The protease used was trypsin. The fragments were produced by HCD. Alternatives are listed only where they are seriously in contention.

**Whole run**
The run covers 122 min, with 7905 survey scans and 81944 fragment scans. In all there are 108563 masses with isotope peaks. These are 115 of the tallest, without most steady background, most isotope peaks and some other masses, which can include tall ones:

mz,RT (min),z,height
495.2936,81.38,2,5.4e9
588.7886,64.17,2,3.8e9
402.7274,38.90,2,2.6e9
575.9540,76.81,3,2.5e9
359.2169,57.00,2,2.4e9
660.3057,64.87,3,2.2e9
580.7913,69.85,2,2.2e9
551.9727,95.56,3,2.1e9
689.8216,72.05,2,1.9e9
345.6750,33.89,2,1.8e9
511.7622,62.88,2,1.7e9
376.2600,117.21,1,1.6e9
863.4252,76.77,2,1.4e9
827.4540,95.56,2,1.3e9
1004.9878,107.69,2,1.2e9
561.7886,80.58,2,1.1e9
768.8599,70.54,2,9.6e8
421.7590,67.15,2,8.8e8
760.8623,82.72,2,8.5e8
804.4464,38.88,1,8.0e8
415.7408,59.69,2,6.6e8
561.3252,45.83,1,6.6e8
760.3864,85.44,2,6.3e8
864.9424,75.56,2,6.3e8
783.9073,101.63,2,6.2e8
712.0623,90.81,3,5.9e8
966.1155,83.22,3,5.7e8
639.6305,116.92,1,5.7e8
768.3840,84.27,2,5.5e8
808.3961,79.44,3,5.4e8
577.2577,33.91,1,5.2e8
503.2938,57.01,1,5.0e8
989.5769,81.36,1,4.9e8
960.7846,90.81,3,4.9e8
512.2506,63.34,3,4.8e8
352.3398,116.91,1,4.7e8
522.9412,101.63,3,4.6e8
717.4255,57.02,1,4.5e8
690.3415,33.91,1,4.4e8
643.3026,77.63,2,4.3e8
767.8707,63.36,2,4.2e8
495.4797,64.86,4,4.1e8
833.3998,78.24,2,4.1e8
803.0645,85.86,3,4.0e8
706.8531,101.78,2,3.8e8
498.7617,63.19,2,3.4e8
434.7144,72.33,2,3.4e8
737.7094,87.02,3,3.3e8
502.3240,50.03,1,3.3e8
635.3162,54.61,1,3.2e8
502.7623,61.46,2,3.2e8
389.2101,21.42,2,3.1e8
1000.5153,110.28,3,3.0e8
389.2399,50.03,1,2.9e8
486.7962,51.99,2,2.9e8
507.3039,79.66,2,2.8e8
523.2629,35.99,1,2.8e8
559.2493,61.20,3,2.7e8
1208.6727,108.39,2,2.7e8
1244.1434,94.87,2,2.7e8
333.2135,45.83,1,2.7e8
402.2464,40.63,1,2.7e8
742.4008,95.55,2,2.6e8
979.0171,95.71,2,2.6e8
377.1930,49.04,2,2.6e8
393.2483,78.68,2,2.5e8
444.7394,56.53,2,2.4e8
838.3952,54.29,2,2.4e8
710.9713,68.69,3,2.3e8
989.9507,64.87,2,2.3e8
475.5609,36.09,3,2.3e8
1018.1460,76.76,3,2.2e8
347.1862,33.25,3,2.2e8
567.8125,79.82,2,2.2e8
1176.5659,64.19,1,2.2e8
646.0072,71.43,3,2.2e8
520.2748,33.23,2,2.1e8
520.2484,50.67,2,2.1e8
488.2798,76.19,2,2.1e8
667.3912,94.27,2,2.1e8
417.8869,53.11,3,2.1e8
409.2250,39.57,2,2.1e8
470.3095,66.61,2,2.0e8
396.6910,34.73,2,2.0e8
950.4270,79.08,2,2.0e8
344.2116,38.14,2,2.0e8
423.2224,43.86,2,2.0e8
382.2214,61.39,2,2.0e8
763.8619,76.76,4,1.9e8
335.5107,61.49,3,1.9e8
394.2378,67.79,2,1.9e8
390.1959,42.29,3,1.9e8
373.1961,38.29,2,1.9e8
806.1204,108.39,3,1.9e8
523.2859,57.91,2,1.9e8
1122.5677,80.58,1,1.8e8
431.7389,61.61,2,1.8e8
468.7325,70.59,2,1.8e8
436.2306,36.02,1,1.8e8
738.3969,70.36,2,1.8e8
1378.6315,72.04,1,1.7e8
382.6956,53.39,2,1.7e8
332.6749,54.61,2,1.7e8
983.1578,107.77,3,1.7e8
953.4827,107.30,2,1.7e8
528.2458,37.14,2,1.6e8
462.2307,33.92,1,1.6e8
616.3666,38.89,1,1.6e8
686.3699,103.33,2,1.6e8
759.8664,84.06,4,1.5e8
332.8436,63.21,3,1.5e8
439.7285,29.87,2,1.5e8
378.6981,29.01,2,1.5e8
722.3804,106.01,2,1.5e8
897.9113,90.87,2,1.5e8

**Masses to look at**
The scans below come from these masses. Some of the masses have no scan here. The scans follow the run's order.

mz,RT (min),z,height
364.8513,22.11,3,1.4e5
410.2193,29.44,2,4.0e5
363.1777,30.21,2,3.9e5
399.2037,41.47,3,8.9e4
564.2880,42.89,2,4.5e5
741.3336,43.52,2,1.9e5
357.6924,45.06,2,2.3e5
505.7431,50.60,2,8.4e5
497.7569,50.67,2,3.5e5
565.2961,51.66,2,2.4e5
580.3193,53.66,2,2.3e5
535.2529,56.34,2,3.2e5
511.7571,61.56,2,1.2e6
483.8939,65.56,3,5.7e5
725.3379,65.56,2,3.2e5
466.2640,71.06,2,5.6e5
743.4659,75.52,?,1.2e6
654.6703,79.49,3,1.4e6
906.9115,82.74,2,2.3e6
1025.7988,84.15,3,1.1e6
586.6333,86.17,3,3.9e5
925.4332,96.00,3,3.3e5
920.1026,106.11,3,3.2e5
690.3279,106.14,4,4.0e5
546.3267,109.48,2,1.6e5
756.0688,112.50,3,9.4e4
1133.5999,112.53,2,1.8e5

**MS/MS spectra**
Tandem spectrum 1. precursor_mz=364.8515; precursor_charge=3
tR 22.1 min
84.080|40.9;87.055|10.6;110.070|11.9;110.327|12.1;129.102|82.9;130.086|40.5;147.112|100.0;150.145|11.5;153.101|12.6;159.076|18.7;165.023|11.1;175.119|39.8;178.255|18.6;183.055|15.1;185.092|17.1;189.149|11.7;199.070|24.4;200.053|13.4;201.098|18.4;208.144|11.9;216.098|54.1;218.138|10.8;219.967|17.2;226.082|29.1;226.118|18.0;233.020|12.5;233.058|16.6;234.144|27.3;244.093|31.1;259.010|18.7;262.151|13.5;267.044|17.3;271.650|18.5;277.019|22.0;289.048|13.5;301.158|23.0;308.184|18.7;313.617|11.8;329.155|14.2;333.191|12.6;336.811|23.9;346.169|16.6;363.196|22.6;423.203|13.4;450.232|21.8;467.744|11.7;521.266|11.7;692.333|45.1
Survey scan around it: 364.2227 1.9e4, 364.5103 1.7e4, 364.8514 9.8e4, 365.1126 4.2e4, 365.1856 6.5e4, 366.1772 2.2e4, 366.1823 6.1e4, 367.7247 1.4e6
Identified fragments: [(175.119, "y1"), (262.151, "y2"), (363.196, "y3"), (450.232, "y4"), (521.266, "y5"), (692.333, "y7"), (467.744, "y9++"), (159.076, "b2"), (346.169, "y3-NH3"), (84.080, "immonium K-NH3"), (87.055, "immonium N")]
Top hit: TGNKGNASTSR
Confidence: 99%

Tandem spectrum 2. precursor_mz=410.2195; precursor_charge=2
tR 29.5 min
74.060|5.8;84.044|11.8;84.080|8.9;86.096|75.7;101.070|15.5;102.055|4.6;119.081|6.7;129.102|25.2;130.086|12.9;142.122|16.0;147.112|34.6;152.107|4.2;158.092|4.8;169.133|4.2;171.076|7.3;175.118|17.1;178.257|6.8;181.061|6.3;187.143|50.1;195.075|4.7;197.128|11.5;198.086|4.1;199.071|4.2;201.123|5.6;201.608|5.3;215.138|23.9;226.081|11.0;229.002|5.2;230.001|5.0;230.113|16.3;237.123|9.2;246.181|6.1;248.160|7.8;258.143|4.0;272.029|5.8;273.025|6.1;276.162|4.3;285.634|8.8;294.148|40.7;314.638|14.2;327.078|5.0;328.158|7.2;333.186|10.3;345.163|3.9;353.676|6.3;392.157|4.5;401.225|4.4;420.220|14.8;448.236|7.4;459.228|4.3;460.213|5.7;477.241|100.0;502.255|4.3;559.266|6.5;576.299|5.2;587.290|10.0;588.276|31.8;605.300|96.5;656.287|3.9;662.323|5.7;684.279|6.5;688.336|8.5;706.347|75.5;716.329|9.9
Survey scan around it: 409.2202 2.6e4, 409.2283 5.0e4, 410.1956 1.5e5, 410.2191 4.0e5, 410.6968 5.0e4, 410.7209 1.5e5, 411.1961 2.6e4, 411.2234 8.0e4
Identified fragments: [(175.118, "y1"), (276.162, "y2"), (333.186, "y3"), (420.220, "y4"), (477.241, "y5"), (605.300, "y6"), (706.347, "y7"), (353.676, "y7++"), (215.138, "b2"), (158.092, "y1-NH3"), (201.608, "y4-H2O++"), (459.228, "y5-H2O"), (460.213, "y5-NH3"), (587.290, "y6-H2O"), (588.276, "y6-NH3"), (294.148, "y6-H2O++"), (688.336, "y7-H2O"), (345.163, "y7-NH3++"), (197.128, "b2-H2O"), (187.143, "a2"), (230.113, "int. TQ"), (74.060, "immonium T"), (84.044, "immonium Q-NH3"), (86.096, "immonium L/I"), (101.070, "immonium Q")]
Top hit: ITQGSGTR
Confidence: 99%

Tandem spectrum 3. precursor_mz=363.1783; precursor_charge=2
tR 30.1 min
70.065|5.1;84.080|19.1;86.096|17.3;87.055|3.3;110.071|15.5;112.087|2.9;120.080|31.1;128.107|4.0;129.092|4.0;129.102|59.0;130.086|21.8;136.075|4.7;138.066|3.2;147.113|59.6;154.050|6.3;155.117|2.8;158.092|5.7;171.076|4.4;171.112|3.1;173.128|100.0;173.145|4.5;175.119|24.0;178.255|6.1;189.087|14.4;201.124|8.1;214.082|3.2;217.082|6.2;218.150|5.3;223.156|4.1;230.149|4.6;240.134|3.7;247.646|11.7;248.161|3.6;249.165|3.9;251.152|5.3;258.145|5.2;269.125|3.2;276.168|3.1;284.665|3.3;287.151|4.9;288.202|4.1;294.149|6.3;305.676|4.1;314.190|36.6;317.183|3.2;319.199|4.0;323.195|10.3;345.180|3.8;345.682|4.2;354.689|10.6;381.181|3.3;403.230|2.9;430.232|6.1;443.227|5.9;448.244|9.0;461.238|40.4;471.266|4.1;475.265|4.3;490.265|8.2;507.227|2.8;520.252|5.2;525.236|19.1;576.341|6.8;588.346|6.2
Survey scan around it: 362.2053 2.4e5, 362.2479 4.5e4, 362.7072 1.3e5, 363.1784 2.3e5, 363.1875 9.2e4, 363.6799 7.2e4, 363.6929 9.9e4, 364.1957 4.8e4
Identified fragments: [(147.113, "y1"), (294.149, "y2"), (381.181, "y3"), (525.236, "y5"), (201.124, "b2"), (258.145, "b3"), (345.180, "b4"), (129.102, "y1-H2O"), (130.086, "y1-NH3"), (461.238, "y5-CH4SO"), (507.227, "y5-H2O"), (240.134, "b3-H2O"), (173.128, "a2"), (230.149, "a3"), (317.183, "a4"), (84.080, "immonium K-NH3"), (86.096, "immonium L/I")]
Top hit: SIGSSM[+15.9949]K
Confidence: 98%

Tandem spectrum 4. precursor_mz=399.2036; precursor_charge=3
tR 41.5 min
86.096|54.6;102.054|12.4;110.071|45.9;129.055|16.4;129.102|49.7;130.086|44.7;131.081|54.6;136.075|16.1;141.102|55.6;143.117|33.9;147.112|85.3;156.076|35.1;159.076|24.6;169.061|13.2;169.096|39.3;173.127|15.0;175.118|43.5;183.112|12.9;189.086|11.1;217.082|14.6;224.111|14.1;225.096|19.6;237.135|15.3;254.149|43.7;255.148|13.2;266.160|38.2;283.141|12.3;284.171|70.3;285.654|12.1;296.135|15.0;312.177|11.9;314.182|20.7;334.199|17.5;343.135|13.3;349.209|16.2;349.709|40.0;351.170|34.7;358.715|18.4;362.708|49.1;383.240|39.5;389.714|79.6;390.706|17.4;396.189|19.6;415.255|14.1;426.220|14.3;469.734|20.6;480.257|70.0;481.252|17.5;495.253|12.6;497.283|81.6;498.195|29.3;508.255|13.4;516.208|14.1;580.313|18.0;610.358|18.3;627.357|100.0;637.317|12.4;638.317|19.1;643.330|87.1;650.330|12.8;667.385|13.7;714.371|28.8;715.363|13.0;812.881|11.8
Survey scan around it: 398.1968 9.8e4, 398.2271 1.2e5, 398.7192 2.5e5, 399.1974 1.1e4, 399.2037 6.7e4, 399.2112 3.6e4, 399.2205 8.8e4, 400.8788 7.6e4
Identified fragments: [(175.118, "y1"), (312.177, "y2"), (643.330, "y5"), (714.371, "y6"), (426.220, "y7++"), (469.734, "y8++"), (159.076, "b2"), (650.330, "b7"), (131.081, "a2"), (110.071, "immonium H"), (136.075, "immonium Y")]
Top hit: SAVSHAPAYHR
Confidence: 99%

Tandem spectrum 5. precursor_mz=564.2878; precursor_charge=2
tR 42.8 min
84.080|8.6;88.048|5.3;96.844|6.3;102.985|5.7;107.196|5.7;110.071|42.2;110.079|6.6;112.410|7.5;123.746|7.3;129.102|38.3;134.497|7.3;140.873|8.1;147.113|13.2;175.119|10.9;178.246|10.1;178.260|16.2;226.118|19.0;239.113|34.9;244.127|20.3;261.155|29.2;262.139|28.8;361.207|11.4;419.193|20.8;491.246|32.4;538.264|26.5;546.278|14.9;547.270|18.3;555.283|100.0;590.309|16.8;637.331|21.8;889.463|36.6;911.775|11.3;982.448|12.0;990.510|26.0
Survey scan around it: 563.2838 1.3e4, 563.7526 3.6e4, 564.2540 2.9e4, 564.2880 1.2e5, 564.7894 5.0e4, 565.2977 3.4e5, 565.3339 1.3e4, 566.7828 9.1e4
Identified fragments: [(147.113, "y1"), (261.155, "y2"), (491.246, "y4"), (590.309, "y5"), (889.463, "y8"), (990.510, "y9"), (239.113, "b2"), (538.264, "b5"), (637.331, "b6"), (129.102, "y1-H2O"), (244.127, "y2-NH3"), (555.283, "p-H2O++"), (84.080, "immonium K-NH3"), (110.071, "immonium H")]
Top hit: HTDAIVTENK
Confidence: 99%

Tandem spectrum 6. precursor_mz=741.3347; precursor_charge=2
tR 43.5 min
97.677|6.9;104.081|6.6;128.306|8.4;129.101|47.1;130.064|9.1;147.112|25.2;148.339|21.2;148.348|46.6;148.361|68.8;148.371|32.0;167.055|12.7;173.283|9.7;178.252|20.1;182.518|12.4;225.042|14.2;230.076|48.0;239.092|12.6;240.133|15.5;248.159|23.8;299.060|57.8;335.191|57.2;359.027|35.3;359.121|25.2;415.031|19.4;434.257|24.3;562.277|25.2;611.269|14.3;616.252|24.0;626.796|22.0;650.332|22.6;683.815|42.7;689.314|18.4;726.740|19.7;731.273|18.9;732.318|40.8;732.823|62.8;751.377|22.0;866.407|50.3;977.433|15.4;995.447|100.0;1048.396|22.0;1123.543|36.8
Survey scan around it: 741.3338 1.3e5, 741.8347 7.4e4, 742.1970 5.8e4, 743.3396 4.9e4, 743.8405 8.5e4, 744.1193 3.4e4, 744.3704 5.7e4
Identified fragments: [(147.112, "y1"), (248.159, "y2"), (335.191, "y3"), (434.257, "y4"), (650.332, "y6"), (751.377, "y7"), (866.407, "y8"), (995.447, "y9"), (1123.543, "y10"), (562.277, "y10++"), (626.796, "y11++"), (683.815, "y12++"), (230.076, "b2"), (359.121, "b3"), (616.252, "b5"), (731.273, "b6"), (1048.396, "b9"), (129.101, "y1-H2O"), (977.433, "y9-H2O"), (732.318, "p-H2O++"), (732.823, "p-NH3++")]
Top hit: DNEKEDTSEVSTK
Confidence: 99%

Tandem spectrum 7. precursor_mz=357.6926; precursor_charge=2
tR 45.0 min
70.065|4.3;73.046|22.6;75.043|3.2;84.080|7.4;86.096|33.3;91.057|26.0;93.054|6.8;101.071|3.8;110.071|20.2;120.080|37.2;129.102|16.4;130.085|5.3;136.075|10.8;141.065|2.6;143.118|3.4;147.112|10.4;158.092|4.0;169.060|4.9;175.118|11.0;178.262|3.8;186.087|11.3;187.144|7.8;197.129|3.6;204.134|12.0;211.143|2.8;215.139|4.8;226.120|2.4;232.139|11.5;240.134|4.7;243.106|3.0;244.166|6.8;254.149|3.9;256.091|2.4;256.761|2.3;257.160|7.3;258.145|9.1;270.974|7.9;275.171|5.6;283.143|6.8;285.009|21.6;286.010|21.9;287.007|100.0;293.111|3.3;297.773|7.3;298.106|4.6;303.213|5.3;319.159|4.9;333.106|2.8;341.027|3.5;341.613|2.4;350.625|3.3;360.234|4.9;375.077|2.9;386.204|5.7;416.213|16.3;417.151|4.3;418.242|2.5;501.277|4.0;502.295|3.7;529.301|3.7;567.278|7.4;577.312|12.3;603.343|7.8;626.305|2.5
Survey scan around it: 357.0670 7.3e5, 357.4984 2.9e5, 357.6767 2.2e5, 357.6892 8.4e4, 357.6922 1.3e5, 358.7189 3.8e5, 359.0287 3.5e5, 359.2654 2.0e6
Identified fragments: [(147.112, "y1"), (204.134, "y2"), (319.159, "y3"), (416.213, "y4"), (529.301, "y5"), (186.087, "b2"), (129.102, "y1-H2O"), (130.085, "y1-NH3"), (169.060, "b2-NH3"), (158.092, "a2"), (70.065, "immonium P"), (84.080, "immonium K-NH3"), (86.096, "immonium L/I")]
Top hit: ANLPDGK
Confidence: 95%

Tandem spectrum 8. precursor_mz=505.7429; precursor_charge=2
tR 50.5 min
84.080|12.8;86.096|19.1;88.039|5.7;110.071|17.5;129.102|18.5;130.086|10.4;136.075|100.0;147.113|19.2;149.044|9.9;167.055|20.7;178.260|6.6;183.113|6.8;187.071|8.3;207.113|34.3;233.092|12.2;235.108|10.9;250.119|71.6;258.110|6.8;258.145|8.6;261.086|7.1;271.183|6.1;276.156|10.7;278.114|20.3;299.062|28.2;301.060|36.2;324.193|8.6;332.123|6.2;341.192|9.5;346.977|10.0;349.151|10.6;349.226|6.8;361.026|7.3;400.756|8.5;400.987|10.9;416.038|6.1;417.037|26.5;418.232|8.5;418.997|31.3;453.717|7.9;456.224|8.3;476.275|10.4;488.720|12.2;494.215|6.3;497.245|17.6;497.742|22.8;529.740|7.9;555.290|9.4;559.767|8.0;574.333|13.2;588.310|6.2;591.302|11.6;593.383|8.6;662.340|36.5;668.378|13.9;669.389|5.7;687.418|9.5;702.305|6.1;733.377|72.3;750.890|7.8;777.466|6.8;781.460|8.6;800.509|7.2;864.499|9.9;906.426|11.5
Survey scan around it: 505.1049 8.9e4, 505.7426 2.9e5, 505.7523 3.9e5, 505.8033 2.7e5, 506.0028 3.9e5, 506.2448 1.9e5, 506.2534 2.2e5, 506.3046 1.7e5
Identified fragments: [(147.113, "y1"), (276.156, "y2"), (476.275, "y4"), (591.302, "y5"), (662.340, "y6"), (733.377, "y7"), (278.114, "b2"), (349.151, "b3"), (129.102, "y1-H2O"), (130.086, "y1-NH3"), (258.145, "y2-H2O"), (261.086, "b2-NH3"), (332.123, "b3-NH3"), (250.119, "a2"), (258.110, "int. AAD"), (84.080, "immonium K-NH3"), (88.039, "immonium D"), (136.075, "immonium Y")]
Top hit: NYAADTVEK
Confidence: 99%

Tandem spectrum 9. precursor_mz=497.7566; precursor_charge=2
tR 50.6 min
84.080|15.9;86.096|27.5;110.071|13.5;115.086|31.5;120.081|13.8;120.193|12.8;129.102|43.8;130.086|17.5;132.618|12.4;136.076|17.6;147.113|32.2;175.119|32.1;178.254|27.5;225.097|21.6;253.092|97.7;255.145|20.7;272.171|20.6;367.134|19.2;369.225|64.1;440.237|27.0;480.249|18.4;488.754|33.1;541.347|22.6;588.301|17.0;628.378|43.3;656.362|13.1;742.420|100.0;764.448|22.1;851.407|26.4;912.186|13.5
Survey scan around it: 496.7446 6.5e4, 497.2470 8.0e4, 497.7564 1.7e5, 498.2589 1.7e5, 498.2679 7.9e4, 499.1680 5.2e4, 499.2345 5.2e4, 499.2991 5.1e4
Identified fragments: [(175.119, "y1"), (272.171, "y2"), (541.347, "y5"), (628.378, "y6"), (742.420, "y7"), (440.237, "y8++"), (253.092, "b2"), (367.134, "b3"), (255.145, "y2-NH3"), (225.097, "a2"), (488.754, "p-H2O++"), (86.096, "immonium L/I"), (110.071, "immonium H")]
Top hit: DHNSGVLPR
Confidence: 99%

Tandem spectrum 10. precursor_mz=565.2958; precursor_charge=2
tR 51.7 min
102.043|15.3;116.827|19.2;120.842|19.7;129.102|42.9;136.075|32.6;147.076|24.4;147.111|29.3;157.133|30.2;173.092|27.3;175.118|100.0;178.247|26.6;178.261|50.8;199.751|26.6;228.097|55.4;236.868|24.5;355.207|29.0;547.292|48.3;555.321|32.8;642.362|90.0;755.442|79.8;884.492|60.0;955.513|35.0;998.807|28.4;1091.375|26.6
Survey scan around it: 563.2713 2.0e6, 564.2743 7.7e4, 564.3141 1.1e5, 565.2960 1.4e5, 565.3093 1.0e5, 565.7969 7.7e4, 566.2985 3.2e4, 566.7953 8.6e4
Identified fragments: [(147.111, "y1"), (355.207, "y3"), (555.321, "y5"), (642.362, "y6"), (755.442, "y7"), (884.492, "y8"), (955.513, "y9"), (129.102, "y1-H2O"), (228.097, "b3-H2O"), (147.076, "a2")]
Top hit: SSAELSSIHAK
Confidence: 99%

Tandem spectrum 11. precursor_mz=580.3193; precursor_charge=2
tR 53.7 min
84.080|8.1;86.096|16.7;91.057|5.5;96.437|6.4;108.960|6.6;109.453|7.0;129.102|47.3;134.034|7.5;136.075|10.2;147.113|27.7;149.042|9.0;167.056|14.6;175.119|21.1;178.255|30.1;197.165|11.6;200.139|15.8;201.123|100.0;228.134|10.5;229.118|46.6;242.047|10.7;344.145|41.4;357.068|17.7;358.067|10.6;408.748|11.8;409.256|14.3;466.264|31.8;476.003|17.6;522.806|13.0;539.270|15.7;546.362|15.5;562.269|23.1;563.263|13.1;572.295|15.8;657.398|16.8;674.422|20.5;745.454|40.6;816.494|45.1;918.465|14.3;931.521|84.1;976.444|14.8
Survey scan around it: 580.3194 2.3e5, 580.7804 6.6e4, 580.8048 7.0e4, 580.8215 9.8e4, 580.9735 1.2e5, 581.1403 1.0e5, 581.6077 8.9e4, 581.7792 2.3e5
Identified fragments: [(147.113, "y1"), (546.362, "y5"), (674.422, "y6"), (745.454, "y7"), (816.494, "y8"), (408.748, "y8++"), (931.521, "y9"), (466.264, "y9++"), (522.806, "y10++"), (229.118, "b2"), (344.145, "b3"), (129.102, "y1-H2O"), (657.398, "y6-NH3"), (201.123, "a2"), (84.080, "immonium K-NH3"), (86.096, "immonium L/I")]
Top hit: DLDAAQGTLKK
Confidence: 99%

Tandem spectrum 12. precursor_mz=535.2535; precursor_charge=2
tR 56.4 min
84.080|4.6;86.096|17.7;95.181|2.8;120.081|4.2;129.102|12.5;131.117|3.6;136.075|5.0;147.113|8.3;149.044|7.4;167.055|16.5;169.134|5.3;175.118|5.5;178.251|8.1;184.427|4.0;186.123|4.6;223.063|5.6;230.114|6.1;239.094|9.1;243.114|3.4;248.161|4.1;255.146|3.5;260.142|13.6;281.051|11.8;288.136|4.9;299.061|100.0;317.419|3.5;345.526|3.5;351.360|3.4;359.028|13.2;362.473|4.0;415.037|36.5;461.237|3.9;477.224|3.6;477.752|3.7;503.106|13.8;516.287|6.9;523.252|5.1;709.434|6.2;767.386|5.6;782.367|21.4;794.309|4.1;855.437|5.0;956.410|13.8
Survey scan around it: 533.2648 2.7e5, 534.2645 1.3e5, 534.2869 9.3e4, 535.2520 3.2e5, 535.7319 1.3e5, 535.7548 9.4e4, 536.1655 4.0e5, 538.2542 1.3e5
Identified fragments: [(147.113, "y1"), (477.224, "y4"), (782.367, "y7"), (956.410, "y8"), (288.136, "b2"), (129.102, "y1-H2O"), (230.114, "y4-H2O++"), (260.142, "a2"), (84.080, "immonium K-NH3"), (86.096, "immonium L/I"), (120.081, "immonium F")]
Top hit: LC[+71.0371]GTFSNEK
Confidence: 60%

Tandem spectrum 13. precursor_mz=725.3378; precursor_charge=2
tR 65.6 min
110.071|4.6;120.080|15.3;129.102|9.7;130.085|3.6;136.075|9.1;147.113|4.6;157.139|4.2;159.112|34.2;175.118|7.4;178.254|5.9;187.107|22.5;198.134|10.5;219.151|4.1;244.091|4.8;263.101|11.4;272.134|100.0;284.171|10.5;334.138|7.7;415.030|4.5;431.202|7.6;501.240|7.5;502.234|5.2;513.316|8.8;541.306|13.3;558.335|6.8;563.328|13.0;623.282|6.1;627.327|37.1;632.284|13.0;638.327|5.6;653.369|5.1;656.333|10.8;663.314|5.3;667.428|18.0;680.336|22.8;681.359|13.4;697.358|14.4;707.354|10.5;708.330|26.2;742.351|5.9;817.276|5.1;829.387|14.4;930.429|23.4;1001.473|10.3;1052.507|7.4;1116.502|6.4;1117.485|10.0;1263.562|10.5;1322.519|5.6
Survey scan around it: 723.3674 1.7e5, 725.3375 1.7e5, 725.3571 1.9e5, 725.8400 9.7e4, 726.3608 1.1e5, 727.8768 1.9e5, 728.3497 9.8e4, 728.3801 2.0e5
Identified fragments: [(147.113, "y1"), (284.171, "y2"), (431.202, "y3"), (627.327, "y5"), (742.351, "y6"), (829.387, "y7"), (930.429, "y8"), (1001.473, "y9"), (501.240, "y9++"), (1116.502, "y10"), (1263.562, "y11"), (632.284, "y11++"), (187.107, "b2"), (708.330, "b7"), (129.102, "y1-H2O"), (130.085, "y1-NH3"), (563.328, "y5-CH4SO"), (623.282, "y11-H2O++"), (502.234, "b5-H2O"), (159.112, "a2"), (263.101, "int. FD"), (334.138, "int. FDA"), (110.071, "immonium H"), (120.080, "immonium F")]
Top hit: SVFDATSDPVM[+15.9949]HK
Confidence: 99%

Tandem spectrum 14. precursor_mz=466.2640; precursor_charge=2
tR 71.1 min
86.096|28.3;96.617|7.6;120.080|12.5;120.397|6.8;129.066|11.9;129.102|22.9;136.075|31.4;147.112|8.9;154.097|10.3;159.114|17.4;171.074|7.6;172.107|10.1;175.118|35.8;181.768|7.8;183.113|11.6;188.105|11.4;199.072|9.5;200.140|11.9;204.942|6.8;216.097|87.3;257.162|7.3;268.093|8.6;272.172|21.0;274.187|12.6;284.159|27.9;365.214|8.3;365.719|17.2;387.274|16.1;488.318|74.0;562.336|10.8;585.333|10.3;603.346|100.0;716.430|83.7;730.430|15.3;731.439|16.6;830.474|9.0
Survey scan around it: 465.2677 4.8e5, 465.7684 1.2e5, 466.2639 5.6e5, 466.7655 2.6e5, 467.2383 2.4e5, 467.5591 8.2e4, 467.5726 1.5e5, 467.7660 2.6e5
Identified fragments: [(175.118, "y1"), (274.187, "y2"), (387.274, "y3"), (488.318, "y4"), (603.346, "y5"), (716.430, "y6"), (830.474, "y7"), (216.097, "b2"), (257.162, "y2-NH3"), (585.333, "y5-H2O"), (199.072, "b2-NH3"), (188.105, "a2"), (86.096, "immonium L/I")]
Top hit: TNIDTLVR
Confidence: 99%

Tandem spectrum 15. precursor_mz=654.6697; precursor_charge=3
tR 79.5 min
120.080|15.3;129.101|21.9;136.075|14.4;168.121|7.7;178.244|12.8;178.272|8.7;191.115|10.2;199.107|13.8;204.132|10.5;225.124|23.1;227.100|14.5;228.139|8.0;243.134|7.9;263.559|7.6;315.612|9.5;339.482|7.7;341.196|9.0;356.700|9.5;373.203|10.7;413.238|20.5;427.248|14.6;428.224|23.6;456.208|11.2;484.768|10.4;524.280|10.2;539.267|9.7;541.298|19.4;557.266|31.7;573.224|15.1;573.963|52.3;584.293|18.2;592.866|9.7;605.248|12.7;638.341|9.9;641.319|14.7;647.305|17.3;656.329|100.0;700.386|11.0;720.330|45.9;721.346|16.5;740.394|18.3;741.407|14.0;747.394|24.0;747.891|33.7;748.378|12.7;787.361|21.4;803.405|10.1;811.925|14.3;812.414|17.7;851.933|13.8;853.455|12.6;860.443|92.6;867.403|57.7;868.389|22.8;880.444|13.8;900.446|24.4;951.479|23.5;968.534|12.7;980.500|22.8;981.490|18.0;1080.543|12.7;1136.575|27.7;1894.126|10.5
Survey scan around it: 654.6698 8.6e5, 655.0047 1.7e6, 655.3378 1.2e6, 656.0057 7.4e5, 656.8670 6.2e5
Identified fragments: [(204.132, "y2"), (341.196, "y3"), (428.224, "y4"), (557.266, "y5"), (720.330, "y6"), (867.403, "y7"), (980.500, "y8"), (1136.575, "y10"), (747.394, "y13++"), (811.925, "y14++"), (860.443, "y15++"), (573.963, "y15+++"), (243.134, "b2"), (539.267, "y5-H2O"), (803.405, "y14-NH3++"), (851.933, "y15-NH3++"), (225.124, "b2-H2O"), (456.208, "int. PETQ"), (120.080, "immonium F"), (136.075, "immonium Y"), (747.891, "y13++ 13C")]
Top hit: [+42.0106]-SIPETQKGVIFYESHGK
Confidence: 99%

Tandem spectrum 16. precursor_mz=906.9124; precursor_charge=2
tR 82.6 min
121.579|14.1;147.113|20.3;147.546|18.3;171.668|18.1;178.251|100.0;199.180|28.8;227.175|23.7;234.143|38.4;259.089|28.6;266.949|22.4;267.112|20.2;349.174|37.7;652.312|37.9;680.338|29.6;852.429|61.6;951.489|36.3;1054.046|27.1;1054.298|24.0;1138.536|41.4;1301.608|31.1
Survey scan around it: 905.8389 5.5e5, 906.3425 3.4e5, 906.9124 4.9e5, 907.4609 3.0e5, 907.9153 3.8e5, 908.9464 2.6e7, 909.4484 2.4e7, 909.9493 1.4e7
Identified fragments: [(147.113, "y1"), (652.312, "y5"), (852.429, "y7"), (951.489, "y8"), (259.089, "b2")]
Top hit: EEMTQNEVSITC[+71.0371]MVK
Confidence: 90%

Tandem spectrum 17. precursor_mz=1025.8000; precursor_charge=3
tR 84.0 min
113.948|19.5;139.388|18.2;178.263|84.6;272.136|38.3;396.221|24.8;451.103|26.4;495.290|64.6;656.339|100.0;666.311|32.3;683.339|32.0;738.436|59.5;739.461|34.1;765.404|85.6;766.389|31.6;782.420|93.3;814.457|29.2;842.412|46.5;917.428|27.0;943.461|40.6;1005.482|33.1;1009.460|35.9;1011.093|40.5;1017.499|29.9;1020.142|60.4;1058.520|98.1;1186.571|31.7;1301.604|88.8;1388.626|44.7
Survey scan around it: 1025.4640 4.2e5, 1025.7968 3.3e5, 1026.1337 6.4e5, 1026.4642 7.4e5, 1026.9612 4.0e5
Identified fragments: no assignments
Top hit: unassigned

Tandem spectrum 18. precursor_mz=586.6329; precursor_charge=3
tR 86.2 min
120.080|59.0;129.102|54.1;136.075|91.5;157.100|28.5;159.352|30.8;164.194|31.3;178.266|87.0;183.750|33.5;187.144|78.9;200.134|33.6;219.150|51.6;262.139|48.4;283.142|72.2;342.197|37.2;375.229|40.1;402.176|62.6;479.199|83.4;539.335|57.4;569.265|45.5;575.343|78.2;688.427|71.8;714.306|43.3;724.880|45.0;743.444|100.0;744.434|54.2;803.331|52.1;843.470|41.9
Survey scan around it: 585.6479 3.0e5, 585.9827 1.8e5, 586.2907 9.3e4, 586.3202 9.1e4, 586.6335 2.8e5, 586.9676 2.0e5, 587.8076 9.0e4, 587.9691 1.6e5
Identified fragments: [(262.139, "y2"), (375.229, "y3"), (575.343, "y5"), (688.427, "y6"), (714.306, "b5"), (479.199, "b7++"), (129.102, "y1-H2O"), (283.142, "a2"), (120.080, "immonium F"), (136.075, "immonium Y")]
Top hit: YFHEHENIISILDK
Confidence: 90%

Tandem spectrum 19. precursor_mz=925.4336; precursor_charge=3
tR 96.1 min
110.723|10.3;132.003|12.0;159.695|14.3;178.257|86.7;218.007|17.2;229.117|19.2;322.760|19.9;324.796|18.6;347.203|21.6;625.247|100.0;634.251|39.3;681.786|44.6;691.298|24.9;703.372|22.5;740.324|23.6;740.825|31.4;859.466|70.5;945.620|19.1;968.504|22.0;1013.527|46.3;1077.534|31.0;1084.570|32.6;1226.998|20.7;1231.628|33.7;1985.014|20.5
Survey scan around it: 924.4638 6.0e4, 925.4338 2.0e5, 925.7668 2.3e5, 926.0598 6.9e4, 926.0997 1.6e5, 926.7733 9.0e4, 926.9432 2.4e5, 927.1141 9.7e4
Identified fragments: [(347.203, "y3"), (703.372, "y6"), (859.466, "y8"), (1077.534, "y10"), (634.251, "b11++"), (740.324, "b13++"), (1084.570, "y11-CH4SO"), (625.247, "b11-H2O++"), (681.786, "b12-H2O++"), (740.825, "b13++ 13C")]
Top hit: DVHDGHEENFSIVFAAM[+15.9949]GVNLETAR
Confidence: 90%

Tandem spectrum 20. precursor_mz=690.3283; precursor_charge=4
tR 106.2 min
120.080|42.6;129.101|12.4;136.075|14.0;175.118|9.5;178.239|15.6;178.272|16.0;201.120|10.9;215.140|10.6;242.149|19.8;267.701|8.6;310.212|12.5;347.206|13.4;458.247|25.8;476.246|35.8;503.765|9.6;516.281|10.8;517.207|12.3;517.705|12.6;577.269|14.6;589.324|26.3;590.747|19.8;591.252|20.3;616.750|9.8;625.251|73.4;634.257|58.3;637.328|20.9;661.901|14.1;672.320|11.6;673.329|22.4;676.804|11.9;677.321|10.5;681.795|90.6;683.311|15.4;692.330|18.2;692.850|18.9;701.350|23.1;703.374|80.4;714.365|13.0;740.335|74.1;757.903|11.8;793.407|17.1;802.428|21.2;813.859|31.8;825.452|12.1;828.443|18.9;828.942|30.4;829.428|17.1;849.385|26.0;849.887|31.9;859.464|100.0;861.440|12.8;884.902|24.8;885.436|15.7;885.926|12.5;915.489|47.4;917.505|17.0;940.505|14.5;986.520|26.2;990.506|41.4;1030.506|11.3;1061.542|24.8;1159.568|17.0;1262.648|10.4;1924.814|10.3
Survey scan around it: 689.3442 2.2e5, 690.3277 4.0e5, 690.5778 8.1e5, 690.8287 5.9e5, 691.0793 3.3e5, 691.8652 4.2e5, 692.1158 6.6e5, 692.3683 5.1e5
Compared with scan 19, the neutral mass is about 15.99 Da lighter. The peaks in common include scan 19's b11++, b13++, y3, y6 and y8. Moved by the same mass: that scan's y10 to 1061.542.
Identified fragments: [(175.118, "y1"), (347.206, "y3"), (476.246, "y4"), (589.324, "y5"), (703.374, "y6"), (802.428, "y7"), (859.464, "y8"), (990.506, "y9"), (1061.542, "y10"), (517.207, "b9++"), (590.747, "b10++"), (634.257, "b11++"), (740.335, "b13++"), (813.859, "b14++"), (849.385, "b15++"), (884.902, "b16++"), (625.251, "b11-H2O++"), (681.795, "b12-H2O++"), (120.080, "immonium F"), (517.705, "b9++ 13C"), (591.252, "b10++ 13C"), (849.887, "b15++ 13C")]
Top hit: DVHDGHEENFSIVFAAMGVNLETAR
Confidence: 99%

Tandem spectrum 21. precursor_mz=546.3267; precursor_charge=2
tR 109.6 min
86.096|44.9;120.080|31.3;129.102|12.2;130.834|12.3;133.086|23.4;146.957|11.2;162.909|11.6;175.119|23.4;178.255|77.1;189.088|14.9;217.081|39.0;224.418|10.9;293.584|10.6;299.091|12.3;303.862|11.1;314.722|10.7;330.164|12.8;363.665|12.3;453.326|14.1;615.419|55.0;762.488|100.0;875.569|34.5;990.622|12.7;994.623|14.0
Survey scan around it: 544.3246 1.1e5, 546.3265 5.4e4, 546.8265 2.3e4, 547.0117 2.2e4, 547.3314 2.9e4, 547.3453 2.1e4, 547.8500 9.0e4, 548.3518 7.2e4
Identified fragments: [(175.119, "y1"), (615.419, "y5"), (762.488, "y6"), (875.569, "y7"), (217.081, "b2"), (330.164, "b3"), (189.088, "a2"), (86.096, "immonium L/I"), (120.080, "immonium F")]
Top hit: TDIFTLLLR
Confidence: 99%

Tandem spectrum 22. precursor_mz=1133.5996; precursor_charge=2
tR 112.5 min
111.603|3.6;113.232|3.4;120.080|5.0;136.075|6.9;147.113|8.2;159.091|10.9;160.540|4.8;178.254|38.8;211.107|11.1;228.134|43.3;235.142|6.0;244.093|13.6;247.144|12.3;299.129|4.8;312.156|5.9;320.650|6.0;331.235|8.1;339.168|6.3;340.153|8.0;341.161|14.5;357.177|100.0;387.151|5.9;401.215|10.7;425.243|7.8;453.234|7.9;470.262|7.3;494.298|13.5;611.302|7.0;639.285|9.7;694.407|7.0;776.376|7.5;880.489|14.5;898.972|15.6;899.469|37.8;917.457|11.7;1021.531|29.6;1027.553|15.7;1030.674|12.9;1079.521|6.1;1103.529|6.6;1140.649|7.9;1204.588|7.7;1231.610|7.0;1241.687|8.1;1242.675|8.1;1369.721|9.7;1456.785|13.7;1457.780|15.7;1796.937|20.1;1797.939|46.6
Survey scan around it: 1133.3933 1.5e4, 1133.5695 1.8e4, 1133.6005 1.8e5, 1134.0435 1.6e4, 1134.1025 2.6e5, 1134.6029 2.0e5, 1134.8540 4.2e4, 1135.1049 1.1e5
Identified fragments: [(147.113, "y1"), (331.235, "y3"), (494.298, "y4"), (694.407, "y6"), (880.489, "y7"), (1027.553, "y8"), (1140.649, "y9"), (1241.687, "y10"), (1456.785, "y12"), (1796.937, "y15"), (898.972, "y15++"), (228.134, "b2"), (357.177, "b3"), (470.262, "b4"), (211.107, "b2-NH3"), (339.168, "b3-H2O"), (340.153, "b3-NH3"), (453.234, "b4-NH3"), (244.093, "int. NE"), (341.161, "int. PGW"), (120.080, "immonium F"), (136.075, "immonium Y"), (159.091, "immonium W"), (1457.780, "y12 13C")]
Top hit: INELPGWSQTLFWTVYALK
Confidence: 99%

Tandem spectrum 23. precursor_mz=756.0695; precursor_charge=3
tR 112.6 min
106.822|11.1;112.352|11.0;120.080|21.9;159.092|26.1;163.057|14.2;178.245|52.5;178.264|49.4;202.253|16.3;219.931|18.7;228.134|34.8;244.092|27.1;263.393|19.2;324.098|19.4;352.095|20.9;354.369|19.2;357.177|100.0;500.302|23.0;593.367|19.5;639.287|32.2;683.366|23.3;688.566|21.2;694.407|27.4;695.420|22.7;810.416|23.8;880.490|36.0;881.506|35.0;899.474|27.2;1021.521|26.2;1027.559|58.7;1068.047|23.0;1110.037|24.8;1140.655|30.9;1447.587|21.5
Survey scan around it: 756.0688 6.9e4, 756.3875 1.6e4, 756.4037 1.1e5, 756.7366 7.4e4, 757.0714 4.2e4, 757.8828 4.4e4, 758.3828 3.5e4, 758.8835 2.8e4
Same neutral mass as scan 22, at another charge and at about the same time. Recurring here: scan 22's b2, b3, y6, y7, y8 and y9.
Identified fragments: [(593.367, "y5"), (694.407, "y6"), (880.490, "y7"), (1027.559, "y8"), (1140.655, "y9"), (228.134, "b2"), (357.177, "b3"), (810.416, "b7"), (1068.047, "y18-H2O++"), (244.092, "int. NE"), (120.080, "immonium F"), (159.092, "immonium W")]
Top hit: INELPGWSQTLFWTVYALK
Confidence: 90%

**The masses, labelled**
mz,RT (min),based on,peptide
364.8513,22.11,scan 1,TGNKGNASTSR
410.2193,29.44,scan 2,ITQGSGTR
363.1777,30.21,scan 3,SIGSSM[+15.9949]K
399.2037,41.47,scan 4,SAVSHAPAYHR
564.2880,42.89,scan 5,HTDAIVTENK
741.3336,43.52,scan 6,DNEKEDTSEVSTK
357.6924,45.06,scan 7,ANLPDGK
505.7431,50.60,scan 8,NYAADTVEK
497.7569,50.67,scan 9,DHNSGVLPR
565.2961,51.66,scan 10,SSAELSSIHAK
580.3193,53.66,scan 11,DLDAAQGTLKK
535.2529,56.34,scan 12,LC[+71.0371]GTFSNEK (uncertain)
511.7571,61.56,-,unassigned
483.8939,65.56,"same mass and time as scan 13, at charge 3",SVFDATSDPVM[+15.9949]HK
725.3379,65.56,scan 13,SVFDATSDPVM[+15.9949]HK
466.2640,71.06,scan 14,TNIDTLVR
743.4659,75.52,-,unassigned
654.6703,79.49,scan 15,[+42.0106]-SIPETQKGVIFYESHGK
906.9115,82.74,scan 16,EEMTQNEVSITC[+71.0371]MVK
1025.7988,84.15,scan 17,unassigned
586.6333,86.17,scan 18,YFHEHENIISILDK
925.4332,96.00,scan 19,DVHDGHEENFSIVFAAM[+15.9949]GVNLETAR
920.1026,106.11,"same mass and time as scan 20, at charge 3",DVHDGHEENFSIVFAAMGVNLETAR
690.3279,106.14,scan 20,DVHDGHEENFSIVFAAMGVNLETAR
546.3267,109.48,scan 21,TDIFTLLLR
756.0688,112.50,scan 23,INELPGWSQTLFWTVYALK
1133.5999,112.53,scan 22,INELPGWSQTLFWTVYALK